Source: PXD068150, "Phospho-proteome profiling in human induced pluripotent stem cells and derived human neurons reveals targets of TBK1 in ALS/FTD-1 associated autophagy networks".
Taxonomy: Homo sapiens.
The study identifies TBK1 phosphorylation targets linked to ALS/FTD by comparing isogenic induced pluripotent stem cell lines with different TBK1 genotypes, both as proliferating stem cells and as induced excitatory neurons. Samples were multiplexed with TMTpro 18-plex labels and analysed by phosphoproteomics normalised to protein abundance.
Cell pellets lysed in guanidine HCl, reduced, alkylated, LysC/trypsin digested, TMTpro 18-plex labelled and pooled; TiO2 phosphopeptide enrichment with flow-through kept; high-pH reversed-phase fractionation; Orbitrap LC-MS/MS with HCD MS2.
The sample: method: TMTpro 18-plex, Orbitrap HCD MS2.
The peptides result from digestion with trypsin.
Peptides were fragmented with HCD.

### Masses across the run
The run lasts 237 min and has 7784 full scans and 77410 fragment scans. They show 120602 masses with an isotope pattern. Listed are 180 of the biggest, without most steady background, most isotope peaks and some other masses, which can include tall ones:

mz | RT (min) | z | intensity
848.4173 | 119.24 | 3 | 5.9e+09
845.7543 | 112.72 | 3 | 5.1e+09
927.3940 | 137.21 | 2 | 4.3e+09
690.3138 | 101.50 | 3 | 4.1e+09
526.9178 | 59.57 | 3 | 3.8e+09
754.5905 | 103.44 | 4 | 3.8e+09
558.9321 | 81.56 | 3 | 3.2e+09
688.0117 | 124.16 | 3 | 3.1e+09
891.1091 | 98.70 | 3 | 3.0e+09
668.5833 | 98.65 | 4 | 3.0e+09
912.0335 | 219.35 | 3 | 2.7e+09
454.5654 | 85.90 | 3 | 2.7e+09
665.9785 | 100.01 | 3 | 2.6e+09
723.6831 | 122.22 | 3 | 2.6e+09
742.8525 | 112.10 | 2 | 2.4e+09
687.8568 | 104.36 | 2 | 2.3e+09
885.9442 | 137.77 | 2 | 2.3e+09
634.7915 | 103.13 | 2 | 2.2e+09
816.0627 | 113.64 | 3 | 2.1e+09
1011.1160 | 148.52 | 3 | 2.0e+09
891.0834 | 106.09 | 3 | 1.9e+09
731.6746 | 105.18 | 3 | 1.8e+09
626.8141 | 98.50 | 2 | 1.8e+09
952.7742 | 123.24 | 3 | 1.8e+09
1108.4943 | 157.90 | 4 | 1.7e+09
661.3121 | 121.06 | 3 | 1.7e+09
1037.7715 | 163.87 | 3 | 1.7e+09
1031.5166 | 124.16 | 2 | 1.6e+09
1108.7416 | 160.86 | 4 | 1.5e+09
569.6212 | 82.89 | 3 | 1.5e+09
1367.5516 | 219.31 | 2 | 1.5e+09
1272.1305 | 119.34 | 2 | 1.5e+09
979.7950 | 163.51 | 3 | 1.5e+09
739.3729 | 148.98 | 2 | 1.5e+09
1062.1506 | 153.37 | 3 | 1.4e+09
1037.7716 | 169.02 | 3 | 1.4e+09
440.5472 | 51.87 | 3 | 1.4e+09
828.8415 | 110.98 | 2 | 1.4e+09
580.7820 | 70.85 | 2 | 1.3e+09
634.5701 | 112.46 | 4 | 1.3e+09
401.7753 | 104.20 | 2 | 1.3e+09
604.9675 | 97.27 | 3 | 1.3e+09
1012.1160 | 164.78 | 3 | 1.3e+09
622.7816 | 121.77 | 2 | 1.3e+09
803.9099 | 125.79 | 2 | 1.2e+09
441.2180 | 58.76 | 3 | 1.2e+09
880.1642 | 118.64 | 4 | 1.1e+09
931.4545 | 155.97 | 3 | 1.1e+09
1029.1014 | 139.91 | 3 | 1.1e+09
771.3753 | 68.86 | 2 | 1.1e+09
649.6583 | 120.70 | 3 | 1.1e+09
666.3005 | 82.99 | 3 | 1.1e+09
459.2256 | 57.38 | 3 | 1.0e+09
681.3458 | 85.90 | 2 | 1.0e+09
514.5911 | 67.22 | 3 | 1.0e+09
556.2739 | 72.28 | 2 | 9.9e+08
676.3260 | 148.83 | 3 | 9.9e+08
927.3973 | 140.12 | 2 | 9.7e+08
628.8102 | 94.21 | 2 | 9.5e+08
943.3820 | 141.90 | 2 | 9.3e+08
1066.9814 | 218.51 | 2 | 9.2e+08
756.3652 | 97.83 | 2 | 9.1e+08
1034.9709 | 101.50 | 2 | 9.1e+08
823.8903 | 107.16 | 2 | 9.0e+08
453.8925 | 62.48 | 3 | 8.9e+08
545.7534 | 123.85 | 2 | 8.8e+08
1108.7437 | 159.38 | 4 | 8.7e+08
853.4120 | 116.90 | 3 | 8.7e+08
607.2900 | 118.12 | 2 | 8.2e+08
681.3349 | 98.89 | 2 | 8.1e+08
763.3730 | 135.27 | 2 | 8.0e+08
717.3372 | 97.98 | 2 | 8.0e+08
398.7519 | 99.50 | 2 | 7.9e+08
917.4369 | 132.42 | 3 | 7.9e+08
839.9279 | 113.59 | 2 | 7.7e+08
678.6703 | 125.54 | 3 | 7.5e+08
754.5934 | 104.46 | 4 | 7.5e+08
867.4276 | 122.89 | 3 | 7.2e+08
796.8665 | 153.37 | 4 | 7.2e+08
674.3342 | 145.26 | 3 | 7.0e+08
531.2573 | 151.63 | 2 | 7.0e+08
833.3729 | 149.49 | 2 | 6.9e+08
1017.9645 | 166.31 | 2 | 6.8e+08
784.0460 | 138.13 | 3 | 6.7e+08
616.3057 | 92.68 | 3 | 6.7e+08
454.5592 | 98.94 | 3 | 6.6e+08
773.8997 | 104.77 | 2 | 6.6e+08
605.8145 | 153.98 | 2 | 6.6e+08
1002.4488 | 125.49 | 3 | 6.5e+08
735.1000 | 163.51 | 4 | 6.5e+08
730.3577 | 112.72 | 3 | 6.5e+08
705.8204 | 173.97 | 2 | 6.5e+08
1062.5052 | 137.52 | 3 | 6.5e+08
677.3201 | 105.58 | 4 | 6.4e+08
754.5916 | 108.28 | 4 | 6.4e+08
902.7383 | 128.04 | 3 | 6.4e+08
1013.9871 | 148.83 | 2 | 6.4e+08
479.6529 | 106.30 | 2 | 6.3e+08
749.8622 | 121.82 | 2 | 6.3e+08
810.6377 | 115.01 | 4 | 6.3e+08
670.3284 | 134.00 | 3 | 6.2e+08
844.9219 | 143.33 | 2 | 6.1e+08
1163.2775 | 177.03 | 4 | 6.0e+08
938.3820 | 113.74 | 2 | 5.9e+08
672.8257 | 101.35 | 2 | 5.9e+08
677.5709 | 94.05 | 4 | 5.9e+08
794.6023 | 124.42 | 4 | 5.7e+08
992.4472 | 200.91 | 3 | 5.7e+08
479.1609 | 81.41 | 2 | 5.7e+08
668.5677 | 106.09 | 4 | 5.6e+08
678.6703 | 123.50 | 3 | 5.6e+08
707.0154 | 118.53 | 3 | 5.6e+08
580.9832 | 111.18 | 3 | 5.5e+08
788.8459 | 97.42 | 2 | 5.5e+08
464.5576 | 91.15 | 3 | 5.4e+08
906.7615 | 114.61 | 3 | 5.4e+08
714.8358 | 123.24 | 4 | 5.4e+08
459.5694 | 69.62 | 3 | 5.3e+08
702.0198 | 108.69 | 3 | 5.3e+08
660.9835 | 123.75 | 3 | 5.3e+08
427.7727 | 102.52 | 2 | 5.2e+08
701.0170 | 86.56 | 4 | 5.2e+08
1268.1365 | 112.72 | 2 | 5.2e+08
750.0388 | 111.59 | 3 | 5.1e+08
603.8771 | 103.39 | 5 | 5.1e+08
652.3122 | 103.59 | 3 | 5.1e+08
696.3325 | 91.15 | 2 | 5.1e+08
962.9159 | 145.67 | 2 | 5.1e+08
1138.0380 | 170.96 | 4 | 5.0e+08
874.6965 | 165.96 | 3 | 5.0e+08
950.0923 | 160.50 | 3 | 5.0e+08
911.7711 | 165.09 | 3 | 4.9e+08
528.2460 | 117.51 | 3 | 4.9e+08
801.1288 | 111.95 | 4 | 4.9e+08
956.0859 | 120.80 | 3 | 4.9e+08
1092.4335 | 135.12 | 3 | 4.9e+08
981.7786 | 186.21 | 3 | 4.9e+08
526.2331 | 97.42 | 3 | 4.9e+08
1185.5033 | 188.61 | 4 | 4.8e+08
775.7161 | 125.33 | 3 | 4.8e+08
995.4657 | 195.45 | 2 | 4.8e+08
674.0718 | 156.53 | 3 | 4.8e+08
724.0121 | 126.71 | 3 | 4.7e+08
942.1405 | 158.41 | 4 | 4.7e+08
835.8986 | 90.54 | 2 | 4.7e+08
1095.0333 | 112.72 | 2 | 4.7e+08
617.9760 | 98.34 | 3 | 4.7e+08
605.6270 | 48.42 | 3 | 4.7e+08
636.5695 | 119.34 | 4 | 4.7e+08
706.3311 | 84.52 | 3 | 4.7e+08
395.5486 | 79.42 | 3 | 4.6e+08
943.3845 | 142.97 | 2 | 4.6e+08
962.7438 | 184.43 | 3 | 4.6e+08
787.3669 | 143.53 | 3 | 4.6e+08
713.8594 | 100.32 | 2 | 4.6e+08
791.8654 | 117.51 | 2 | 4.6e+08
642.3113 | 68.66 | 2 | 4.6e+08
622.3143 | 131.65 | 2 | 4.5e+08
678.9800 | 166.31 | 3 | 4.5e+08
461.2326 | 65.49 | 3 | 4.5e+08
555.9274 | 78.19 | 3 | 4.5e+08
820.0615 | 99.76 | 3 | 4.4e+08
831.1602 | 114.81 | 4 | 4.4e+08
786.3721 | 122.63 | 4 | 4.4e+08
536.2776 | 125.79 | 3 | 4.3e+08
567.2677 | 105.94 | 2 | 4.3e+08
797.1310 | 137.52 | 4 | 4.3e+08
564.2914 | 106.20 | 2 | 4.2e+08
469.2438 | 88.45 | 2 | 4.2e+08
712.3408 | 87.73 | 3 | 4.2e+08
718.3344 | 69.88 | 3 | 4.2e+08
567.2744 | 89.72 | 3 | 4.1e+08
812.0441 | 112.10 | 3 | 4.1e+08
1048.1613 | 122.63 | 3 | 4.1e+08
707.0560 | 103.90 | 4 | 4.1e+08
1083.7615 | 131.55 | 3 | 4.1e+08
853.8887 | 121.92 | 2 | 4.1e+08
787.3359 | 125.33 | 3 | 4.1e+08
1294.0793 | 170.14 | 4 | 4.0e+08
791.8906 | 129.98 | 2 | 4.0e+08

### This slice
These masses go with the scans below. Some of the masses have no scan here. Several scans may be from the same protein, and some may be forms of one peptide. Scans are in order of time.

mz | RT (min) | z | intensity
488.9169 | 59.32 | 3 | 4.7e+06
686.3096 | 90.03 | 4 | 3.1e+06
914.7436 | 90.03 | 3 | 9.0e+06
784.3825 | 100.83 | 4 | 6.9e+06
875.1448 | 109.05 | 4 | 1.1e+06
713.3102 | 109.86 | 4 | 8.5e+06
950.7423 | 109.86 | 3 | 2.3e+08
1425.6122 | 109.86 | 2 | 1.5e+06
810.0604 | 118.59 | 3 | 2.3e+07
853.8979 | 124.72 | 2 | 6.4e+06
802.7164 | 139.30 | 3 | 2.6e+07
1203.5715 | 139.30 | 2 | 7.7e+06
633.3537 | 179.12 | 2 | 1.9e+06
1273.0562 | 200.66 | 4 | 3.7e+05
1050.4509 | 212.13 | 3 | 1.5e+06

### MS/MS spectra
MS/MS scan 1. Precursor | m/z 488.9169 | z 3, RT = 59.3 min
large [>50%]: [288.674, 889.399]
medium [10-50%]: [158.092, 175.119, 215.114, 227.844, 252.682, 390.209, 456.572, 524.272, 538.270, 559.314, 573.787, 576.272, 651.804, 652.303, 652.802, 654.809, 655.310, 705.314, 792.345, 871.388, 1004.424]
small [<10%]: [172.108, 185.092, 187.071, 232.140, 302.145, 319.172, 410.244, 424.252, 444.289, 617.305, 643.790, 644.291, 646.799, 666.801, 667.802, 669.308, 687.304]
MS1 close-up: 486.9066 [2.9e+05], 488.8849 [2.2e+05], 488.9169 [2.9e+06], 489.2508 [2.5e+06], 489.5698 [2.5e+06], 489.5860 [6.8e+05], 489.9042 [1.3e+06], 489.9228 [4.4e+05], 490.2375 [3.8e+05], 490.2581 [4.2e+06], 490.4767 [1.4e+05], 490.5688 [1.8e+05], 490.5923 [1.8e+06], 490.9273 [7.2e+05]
Match: [+304.2071]-RDPSEGEASGR, 0.99
Interpreted peaks: 158.092 y1-NH3, 175.119 y1, 185.092 internal PS, 187.071 internal EG, 215.114 y2-NH3, 232.140 y2, 288.674 b2 2+, 302.145 y3-NH3, 319.172 y3, 390.209 y4, 538.270 b7 2+, 559.314 b2-NH3, 573.787 b8 2+, 576.272 y6, 617.305 b9 2+, 687.304 y7-H2O, 705.314 y7, 792.345 y8, 871.388 y9-H2O, 889.399 y9, 1004.424 y10

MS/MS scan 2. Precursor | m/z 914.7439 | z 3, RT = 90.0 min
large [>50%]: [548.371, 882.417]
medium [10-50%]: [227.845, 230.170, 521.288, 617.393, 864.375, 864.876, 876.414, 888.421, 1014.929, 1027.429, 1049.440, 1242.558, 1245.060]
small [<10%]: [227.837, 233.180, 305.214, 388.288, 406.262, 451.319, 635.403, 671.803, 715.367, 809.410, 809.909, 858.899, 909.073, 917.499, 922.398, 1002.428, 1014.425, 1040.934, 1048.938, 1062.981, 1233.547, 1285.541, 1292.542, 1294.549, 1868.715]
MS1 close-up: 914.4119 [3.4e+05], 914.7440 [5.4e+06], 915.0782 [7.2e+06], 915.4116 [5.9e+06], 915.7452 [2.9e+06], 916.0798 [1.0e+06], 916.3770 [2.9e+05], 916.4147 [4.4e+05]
Match: [+304.2071]-TDC[+57.0215]SSGDASRPSSDNADS[+79.9663]PK[+304.2071], 0.90
Interpreted peaks: 305.214 intact tag, 406.262 b1, 451.319 y1, 521.288 b2, 548.371 y2, 617.393 y3-H3PO4, 715.367 y3, 809.410 y13-H3PO4 2+, 809.909 y13-H3PO4 2+ isotope, 864.375 b14 2+, 864.876 b14 2+ isotope, 909.073 prec-NH3 3+, 917.499 y6-H3PO4, 1014.425 b17 2+, 1027.429 b7, 1048.938 b18-H3PO4 2+

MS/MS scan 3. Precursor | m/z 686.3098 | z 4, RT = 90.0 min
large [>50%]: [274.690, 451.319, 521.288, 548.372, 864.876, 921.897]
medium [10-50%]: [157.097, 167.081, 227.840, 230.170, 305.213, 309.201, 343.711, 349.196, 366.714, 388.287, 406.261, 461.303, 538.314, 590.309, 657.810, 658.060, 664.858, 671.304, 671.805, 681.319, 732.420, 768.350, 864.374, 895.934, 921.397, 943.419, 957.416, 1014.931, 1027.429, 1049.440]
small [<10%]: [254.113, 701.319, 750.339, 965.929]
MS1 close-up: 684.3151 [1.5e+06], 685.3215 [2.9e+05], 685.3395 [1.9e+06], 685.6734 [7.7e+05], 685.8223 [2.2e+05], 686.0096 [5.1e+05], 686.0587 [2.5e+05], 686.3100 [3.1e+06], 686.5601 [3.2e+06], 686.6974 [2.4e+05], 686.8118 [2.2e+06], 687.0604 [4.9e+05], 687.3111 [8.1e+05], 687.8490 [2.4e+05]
The same neutral mass as scan 2, in a different charge state and at about the same time. The peaks in common include that scan's b1, b2, b7, b14 2+, y1 and y2.
Match: [+304.2071]-TDC[+57.0215]SSGDASRPSSDNADS[+79.9663]PK[+304.2071], 0.99
Interpreted peaks: 274.690 y2 2+, 305.213 intact tag, 309.201 y3-H3PO4 2+, 366.714 y4-H3PO4 2+, 406.261 b1, 451.319 y1, 521.288 b2, 548.372 y2, 671.304 b10 2+, 671.805 b10 2+ isotope, 681.319 b3, 701.319 y10 2+, 732.420 y4-H3PO4, 750.339 b4-H2O, 768.350 b4, 864.374 b14 2+, 921.397 b15 2+, 921.897 b15 2+ isotope, 1027.429 b7

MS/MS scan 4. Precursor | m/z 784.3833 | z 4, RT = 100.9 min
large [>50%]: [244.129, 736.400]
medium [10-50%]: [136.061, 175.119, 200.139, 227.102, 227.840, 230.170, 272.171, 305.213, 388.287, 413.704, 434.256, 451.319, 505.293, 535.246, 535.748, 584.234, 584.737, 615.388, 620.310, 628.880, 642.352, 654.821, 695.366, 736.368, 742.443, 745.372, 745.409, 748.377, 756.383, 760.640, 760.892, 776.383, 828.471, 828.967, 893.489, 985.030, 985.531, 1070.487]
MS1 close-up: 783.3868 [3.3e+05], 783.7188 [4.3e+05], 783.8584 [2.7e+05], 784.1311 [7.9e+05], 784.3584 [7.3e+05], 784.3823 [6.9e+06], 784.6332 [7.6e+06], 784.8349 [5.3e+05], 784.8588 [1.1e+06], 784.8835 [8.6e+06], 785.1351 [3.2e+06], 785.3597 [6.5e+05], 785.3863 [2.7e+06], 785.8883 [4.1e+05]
Match: [+304.2071]-EAHS[+79.9663]DENPSEGDGAVNK[+304.2071]EEK[+304.2071], 0.90
Interpreted peaks: 305.213 intact tag, 413.704 b5-H3PO4 2+, 434.256 b1, 451.319 y1, 505.293 b2, 535.246 b7-H3PO4 2+, 584.234 b7 2+, 584.737 b7 2+ isotope, 642.352 b3

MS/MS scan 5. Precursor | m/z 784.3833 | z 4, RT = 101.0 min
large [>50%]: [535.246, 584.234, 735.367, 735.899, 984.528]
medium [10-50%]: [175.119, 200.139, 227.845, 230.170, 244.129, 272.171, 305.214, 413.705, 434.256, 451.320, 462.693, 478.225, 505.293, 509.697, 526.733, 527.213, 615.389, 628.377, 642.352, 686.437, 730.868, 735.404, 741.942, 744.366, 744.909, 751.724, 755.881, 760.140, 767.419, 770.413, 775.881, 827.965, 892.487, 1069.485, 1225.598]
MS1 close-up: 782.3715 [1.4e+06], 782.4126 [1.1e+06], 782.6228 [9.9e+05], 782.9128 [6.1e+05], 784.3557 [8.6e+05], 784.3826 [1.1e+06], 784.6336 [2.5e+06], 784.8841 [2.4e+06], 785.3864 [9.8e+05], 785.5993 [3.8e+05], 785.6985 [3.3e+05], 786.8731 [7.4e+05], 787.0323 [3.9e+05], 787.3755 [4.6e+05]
Same precursor as scan 4 and at about the same time. The peaks in common include that scan's b1, b2, b3, b7 2+ and y1.
Match: [+304.2071]-EAHS[+79.9663]DENPSEGDGAVNK[+304.2071]EEK[+304.2071], 0.99
Interpreted peaks: 305.214 intact tag, 413.705 b5-H3PO4 2+, 434.256 b1, 451.320 y1, 462.693 b5 2+, 478.225 b6-H3PO4 2+, 505.293 b2, 527.213 b6 2+, 535.246 b7-H3PO4 2+, 584.234 b7 2+, 628.377 y5 2+, 642.352 b3, 741.942 y8 2+, 827.965 y10 2+, 892.487 y11 2+, 984.528 y13 2+, 1069.485 b7-H3PO4

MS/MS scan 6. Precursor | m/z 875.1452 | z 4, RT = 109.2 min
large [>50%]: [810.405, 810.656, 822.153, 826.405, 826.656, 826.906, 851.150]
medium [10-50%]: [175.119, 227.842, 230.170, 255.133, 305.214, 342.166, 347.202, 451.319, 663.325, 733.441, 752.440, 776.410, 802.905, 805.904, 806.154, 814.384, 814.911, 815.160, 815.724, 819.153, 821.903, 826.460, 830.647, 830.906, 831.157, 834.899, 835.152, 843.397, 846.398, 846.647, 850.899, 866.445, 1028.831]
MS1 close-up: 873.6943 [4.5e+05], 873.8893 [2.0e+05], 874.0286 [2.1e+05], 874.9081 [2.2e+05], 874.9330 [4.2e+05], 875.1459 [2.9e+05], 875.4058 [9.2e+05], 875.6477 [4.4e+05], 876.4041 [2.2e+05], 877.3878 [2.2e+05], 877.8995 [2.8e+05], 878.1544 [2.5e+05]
Match: no confident match

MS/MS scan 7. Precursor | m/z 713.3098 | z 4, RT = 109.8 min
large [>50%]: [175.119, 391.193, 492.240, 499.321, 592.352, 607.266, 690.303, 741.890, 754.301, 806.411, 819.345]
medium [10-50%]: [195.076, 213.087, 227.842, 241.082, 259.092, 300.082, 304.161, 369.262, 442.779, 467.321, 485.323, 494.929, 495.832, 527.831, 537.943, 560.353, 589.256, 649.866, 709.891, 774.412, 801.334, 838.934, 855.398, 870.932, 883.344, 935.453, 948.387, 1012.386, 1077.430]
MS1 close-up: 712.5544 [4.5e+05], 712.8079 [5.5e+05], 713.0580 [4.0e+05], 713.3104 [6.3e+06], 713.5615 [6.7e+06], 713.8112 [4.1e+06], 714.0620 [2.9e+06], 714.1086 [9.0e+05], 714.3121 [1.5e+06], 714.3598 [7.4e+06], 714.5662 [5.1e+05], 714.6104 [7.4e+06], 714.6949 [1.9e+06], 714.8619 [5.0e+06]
Match: [+304.2071]-K[+304.2071]M[+15.9949]LGEDS[+79.9663]DEEEEM[+15.9949]DTSER, 0.99
Interpreted peaks: 175.119 y1, 241.082 internal EE-H2O, 259.092 internal EE, 304.161 y2, 369.262 b1 2+, 391.193 y3, 442.779 b2 2+, 492.240 y4, 499.321 b3 2+, 527.831 b4 2+, 589.256 y5-H2O, 592.352 b5 2+, 607.266 y5, 649.866 b6 2+, 690.303 y6-CH4SO, 741.890 b8-H3PO4 2+, 754.301 y6, 806.411 b9-H3PO4 2+, 819.345 y7-CH4SO, 855.398 b9 2+, 870.932 b10-H3PO4 2+, 883.344 y7, 935.453 b11-H3PO4 2+, 948.387 y8-CH4SO, 1012.386 y8, 1077.430 y9-CH4SO

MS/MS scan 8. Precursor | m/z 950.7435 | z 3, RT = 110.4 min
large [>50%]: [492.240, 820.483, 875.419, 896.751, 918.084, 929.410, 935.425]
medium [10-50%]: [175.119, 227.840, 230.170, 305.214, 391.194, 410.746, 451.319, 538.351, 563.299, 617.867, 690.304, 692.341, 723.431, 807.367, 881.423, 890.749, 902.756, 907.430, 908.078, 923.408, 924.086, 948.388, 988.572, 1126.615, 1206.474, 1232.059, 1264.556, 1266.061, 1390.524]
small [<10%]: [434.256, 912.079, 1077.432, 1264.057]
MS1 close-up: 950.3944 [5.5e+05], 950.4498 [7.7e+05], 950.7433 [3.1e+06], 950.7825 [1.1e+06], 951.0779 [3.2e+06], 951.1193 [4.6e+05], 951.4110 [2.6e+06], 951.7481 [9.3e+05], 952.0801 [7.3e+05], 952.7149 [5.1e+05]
The same neutral mass as scan 7, in a different charge state. Shared peaks include scan 7's y1, y3 and y4.
Match: [+304.2071]-K[+304.2071]M[+15.9949]LGEDS[+79.9663]DEEEEM[+15.9949]DTSER, 0.60
Interpreted peaks: 175.119 y1, 305.214 intact tag, 391.194 y3, 492.240 y4, 690.304 y6-CH4SO, 918.084 prec-H3PO4 3+, 929.410 prec-CH4SO 3+, 948.388 y8-CH4SO, 1077.432 y9-CH4SO, 1206.474 y10-CH4SO

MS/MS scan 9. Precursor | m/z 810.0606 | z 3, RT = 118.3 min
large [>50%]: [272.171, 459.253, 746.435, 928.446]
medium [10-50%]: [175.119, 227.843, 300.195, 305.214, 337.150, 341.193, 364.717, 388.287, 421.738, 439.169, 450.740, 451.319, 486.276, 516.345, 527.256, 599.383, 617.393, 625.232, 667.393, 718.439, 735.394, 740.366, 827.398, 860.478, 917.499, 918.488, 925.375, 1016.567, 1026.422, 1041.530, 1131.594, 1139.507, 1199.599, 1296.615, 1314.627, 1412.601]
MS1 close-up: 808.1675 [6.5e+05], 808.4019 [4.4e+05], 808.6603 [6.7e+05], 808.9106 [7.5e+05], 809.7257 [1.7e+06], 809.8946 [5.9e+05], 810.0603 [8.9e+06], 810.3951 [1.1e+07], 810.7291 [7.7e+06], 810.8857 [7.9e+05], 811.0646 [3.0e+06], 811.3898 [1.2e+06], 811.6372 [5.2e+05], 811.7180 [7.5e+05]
Match: [+304.2071]-GHMPFRTGTGDIATC[+57.0215]YSPR, 0.55 or [+304.2071]-SNQWHGRSWGNNYPQHR, 0.10
More than one peptide fits the precursor and some of the fragments.
Interpreted peaks (first sequence): 175.119 y1, 272.171 y2, 305.214 intact tag, 341.193 y3-H2O, 1131.594 b7, 1139.507 y10

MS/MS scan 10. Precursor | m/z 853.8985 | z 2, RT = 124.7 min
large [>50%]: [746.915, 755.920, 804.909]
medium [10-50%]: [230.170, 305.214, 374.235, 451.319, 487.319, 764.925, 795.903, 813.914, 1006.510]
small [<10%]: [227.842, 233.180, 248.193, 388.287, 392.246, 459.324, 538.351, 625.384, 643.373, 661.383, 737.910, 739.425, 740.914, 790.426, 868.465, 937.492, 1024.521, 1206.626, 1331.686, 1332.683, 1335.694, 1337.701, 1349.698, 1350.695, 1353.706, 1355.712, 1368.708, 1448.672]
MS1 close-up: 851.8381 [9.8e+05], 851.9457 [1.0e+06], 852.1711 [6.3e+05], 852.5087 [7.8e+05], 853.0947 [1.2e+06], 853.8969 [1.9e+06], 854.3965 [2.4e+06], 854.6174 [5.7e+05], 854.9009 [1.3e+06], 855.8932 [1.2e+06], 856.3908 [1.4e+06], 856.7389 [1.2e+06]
Match: [+304.2071]-S[+79.9663]ISS[+79.9663]ENSSK[+304.2071], 0.75 or [+304.2071]-S[+79.9663]IS[+79.9663]SENSSK[+304.2071], 0.10 or [+304.2071]-SIS[+79.9663]S[+79.9663]ENSSK[+304.2071], 0.05
Positional isomers that this scan does not fully resolve.
Interpreted peaks (first sequence): 305.214 intact tag, 451.319 y1, 487.319 b2-H3PO4, 538.351 y2, 625.384 y3, 739.425 y4, 804.909 prec-H3PO4 2+, 868.465 y5, 937.492 y6-H3PO4, 1024.521 y7-H3PO4

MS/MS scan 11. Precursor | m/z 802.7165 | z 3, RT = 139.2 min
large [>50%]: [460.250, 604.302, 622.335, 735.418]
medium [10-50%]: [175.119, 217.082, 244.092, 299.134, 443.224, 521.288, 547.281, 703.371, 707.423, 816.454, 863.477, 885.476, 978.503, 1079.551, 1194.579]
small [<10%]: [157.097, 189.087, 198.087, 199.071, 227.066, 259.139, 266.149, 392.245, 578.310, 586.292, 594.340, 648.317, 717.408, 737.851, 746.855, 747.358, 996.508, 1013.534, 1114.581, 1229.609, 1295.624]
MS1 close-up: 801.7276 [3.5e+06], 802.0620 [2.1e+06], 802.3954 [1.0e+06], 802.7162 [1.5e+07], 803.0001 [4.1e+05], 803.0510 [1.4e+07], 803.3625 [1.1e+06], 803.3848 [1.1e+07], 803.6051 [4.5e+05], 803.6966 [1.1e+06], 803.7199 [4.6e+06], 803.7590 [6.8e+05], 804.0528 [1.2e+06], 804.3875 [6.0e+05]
Match: [+304.2071]-SETIQDTDTQS[+79.9663]LVGSPSTR, 0.99
Interpreted peaks: 157.097 internal VG, 175.119 y1, 189.087 internal ST, 199.071 internal DT-H2O, 217.082 internal DT, 244.092 internal QD, 259.139 y2-NH3, 392.245 b1, 443.224 y4-NH3, 460.250 y4, 521.288 b2, 547.281 y5, 586.292 y6-H2O, 594.340 a3, 604.302 y6, 622.335 b3, 703.371 y7, 707.423 a4, 717.408 b4-H2O, 735.418 b4, 816.454 y8, 863.477 b5, 885.476 y9-H3PO4, 978.503 b6, 1013.534 y10-H3PO4, 1079.551 b7, 1114.581 y11-H3PO4, 1194.579 b8, 1229.609 y12-H3PO4, 1295.624 b9

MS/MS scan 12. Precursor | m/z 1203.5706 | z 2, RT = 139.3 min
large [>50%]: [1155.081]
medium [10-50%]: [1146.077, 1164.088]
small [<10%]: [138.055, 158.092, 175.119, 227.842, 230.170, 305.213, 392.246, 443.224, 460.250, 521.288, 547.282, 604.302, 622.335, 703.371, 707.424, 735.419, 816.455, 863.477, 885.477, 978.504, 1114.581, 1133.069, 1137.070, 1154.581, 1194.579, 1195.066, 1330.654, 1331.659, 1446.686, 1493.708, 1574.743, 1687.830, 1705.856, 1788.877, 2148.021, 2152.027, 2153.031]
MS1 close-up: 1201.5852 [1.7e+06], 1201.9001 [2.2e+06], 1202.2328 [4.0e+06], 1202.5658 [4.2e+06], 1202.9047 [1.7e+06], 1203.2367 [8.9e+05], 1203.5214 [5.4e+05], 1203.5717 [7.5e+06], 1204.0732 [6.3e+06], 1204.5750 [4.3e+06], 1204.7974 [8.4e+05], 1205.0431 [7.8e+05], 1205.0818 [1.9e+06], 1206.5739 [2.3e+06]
The same neutral mass as scan 11, at another charge and at about the same time. The peaks in common include scan 11's b6, b8, y1, y4, y5, y6, y7 and y8.
Match: [+304.2071]-SETIQDTDTQS[+79.9663]LVGSPSTR, 0.90 or [+304.2071]-SETIQDTDT[+79.9663]QSLVGSPSTR, 0.10
Positional isomers that this scan does not fully resolve.
Interpreted peaks (first sequence): 158.092 y1-NH3, 175.119 y1, 305.213 intact tag, 392.246 b1, 443.224 y4-NH3, 460.250 y4, 521.288 b2, 547.282 y5, 604.302 y6, 622.335 b3, 703.371 y7, 707.424 a4, 735.419 b4, 816.455 y8, 863.477 b5, 885.477 y9-H3PO4, 978.504 b6, 1114.581 y11-H3PO4, 1154.581 prec-H3PO4 2+, 1194.579 b8, 1330.654 y13-H3PO4, 1331.659 y13-H3PO4 isotope

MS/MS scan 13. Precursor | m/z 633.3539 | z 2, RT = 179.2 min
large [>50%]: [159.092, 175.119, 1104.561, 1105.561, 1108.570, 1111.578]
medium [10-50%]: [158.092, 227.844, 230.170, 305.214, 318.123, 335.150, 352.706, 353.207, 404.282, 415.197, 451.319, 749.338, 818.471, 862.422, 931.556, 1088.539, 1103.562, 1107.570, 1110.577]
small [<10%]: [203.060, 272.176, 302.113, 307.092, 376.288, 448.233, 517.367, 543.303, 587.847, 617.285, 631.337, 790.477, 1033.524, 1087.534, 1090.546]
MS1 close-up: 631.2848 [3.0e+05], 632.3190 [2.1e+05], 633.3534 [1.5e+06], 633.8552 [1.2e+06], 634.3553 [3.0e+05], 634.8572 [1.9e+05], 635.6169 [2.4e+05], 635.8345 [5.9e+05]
Match: [+304.2071]-VLDWIC[+57.0215]R, 0.98
Interpreted peaks: 158.092 y1-NH3, 159.092 imm W, 175.119 y1, 305.214 intact tag, 318.123 y2-NH3, 335.150 y2, 376.288 a1, 404.282 b1, 415.197 internal LDW, 448.233 y3, 517.367 b2, 617.285 y4-NH3, 749.338 y5, 790.477 a4, 818.471 b4, 862.422 y6, 931.556 b5

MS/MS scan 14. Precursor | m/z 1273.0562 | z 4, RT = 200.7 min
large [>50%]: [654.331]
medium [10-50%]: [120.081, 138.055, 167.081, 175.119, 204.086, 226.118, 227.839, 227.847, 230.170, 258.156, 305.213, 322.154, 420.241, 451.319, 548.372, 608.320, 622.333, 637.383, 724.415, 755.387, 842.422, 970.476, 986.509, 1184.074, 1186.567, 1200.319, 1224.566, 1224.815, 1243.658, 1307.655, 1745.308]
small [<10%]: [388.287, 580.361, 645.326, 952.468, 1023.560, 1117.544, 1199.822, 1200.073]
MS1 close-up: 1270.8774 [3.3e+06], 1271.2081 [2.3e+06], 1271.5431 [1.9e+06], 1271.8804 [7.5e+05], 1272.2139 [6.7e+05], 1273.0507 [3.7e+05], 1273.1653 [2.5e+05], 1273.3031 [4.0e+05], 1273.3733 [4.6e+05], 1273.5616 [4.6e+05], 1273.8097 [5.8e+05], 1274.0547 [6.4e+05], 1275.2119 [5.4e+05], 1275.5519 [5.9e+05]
Match: [+304.2071]-DSTFSQFS[+79.9663]PIS[+79.9663]S[+79.9663]AEEFDDDEK[+304.2071]IEVDDPPDK[+304.2071]EDM[+15.9949]R, 0.80
Interpreted peaks: 120.081 imm F, 175.119 y1, 258.156 y2-CH4SO, 305.213 intact tag, 322.154 y2, 420.241 b1, 608.320 b3, 622.333 y8-CH4SO 2+, 645.326 y8-H2O 2+, 654.331 y8 2+, 755.387 b4, 842.422 b5, 952.468 b6-H2O, 970.476 b6, 986.509 internal PPDK[+304.2071]ED, 1117.544 b7, 1186.567 b8-H3PO4, 1243.658 y8-CH4SO, 1307.655 y8

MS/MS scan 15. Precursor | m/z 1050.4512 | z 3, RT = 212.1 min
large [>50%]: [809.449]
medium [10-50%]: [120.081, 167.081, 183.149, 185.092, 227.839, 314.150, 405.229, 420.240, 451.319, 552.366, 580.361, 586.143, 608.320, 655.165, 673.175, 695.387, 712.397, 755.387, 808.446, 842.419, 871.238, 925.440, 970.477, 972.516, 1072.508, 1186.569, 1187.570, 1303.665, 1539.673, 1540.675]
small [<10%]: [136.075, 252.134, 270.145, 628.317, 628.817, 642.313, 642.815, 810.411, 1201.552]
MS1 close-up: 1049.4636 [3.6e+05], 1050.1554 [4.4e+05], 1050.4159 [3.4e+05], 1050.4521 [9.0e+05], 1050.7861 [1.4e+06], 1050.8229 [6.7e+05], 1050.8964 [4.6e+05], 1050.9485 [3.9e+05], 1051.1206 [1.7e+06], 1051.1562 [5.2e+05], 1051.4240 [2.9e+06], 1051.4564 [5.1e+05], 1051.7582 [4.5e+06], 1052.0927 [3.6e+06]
Match: [+304.2071]-DSTFSQFS[+79.9663]PIS[+79.9663]SAEEFDDDEK[+304.2071], 0.50 or [+304.2071]-DSTFSQFS[+79.9663]PISS[+79.9663]AEEFDDDEK[+304.2071], 0.50
Positional isomers that this scan does not fully resolve.
Interpreted peaks (first sequence): 120.081 imm F, 420.240 b1, 451.319 y1, 580.361 y2, 608.320 b3, 695.387 y3, 755.387 b4, 810.411 y4, 842.419 b5, 925.440 y5, 970.477 b6, 1072.508 y6, 1186.569 b8-H3PO4, 1187.570 b8-H3PO4 isotope, 1201.552 y7

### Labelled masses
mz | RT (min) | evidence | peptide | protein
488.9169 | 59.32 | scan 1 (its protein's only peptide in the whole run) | [+304.2071]-RDPSEGEASGR | MARK1 (rests on one peptide)
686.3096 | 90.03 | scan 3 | [+304.2071]-TDC[+57.0215]SSGDASRPSSDNADS[+79.9663]PK[+304.2071] | ARHGEF12
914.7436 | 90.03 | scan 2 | [+304.2071]-TDC[+57.0215]SSGDASRPSSDNADS[+79.9663]PK[+304.2071] | ARHGEF12
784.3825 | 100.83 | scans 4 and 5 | [+304.2071]-EAHS[+79.9663]DENPSEGDGAVNK[+304.2071]EEK[+304.2071] | ARHGEF12
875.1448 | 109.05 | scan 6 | unknown | -
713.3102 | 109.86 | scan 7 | [+304.2071]-K[+304.2071]M[+15.9949]LGEDS[+79.9663]DEEEEM[+15.9949]DTSER | SLC4A1AP
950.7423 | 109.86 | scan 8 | [+304.2071]-K[+304.2071]M[+15.9949]LGEDS[+79.9663]DEEEEM[+15.9949]DTSER (uncertain) | SLC4A1AP, if the peptide is right
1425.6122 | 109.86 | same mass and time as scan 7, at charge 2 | [+304.2071]-K[+304.2071]M[+15.9949]LGEDS[+79.9663]DEEEEM[+15.9949]DTSER | SLC4A1AP
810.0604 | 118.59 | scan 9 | [+304.2071]-GHMPFRTGTGDIATC[+57.0215]YSPR (uncertain) | ARHGEF12, if the peptide is right
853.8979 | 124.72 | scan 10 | [+304.2071]-S[+79.9663]ISS[+79.9663]ENSSK[+304.2071] (site uncertain) | ZNF532
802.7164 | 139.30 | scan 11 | [+304.2071]-SETIQDTDTQS[+79.9663]LVGSPSTR | ARHGEF12
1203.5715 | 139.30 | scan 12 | [+304.2071]-SETIQDTDTQS[+79.9663]LVGSPSTR (site uncertain) | ARHGEF12
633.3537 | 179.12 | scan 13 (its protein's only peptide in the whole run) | [+304.2071]-VLDWIC[+57.0215]R | PCK2 (rests on one peptide)
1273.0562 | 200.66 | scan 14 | [+304.2071]-DSTFSQFS[+79.9663]PIS[+79.9663]S[+79.9663]AEEFDDDEK[+304.2071]IEVDDPPDK[+304.2071]EDM[+15.9949]R (uncertain) | ZNF532, if the peptide is right
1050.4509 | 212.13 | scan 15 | [+304.2071]-DSTFSQFS[+79.9663]PIS[+79.9663]SAEEFDDDEK[+304.2071] (site uncertain) | ZNF532

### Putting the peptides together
- Scans 2, 3, 4, 5, 11 and 12: 3 peptides of Rho guanine nucleotide exchange factor 12 (ARHGEF12, Q9NZN5). These scans cover residues 292-311, 327-345 and 1386-1405 of its 1544 residues. Scan 9 may belong here too.
- Scans 10 and 15: 2 peptides of Zinc finger protein 532 (ZNF532, Q9HCE3). These scans cover residues 123-143 and 337-345 of its 1301 residues. Scan 14 may belong here too.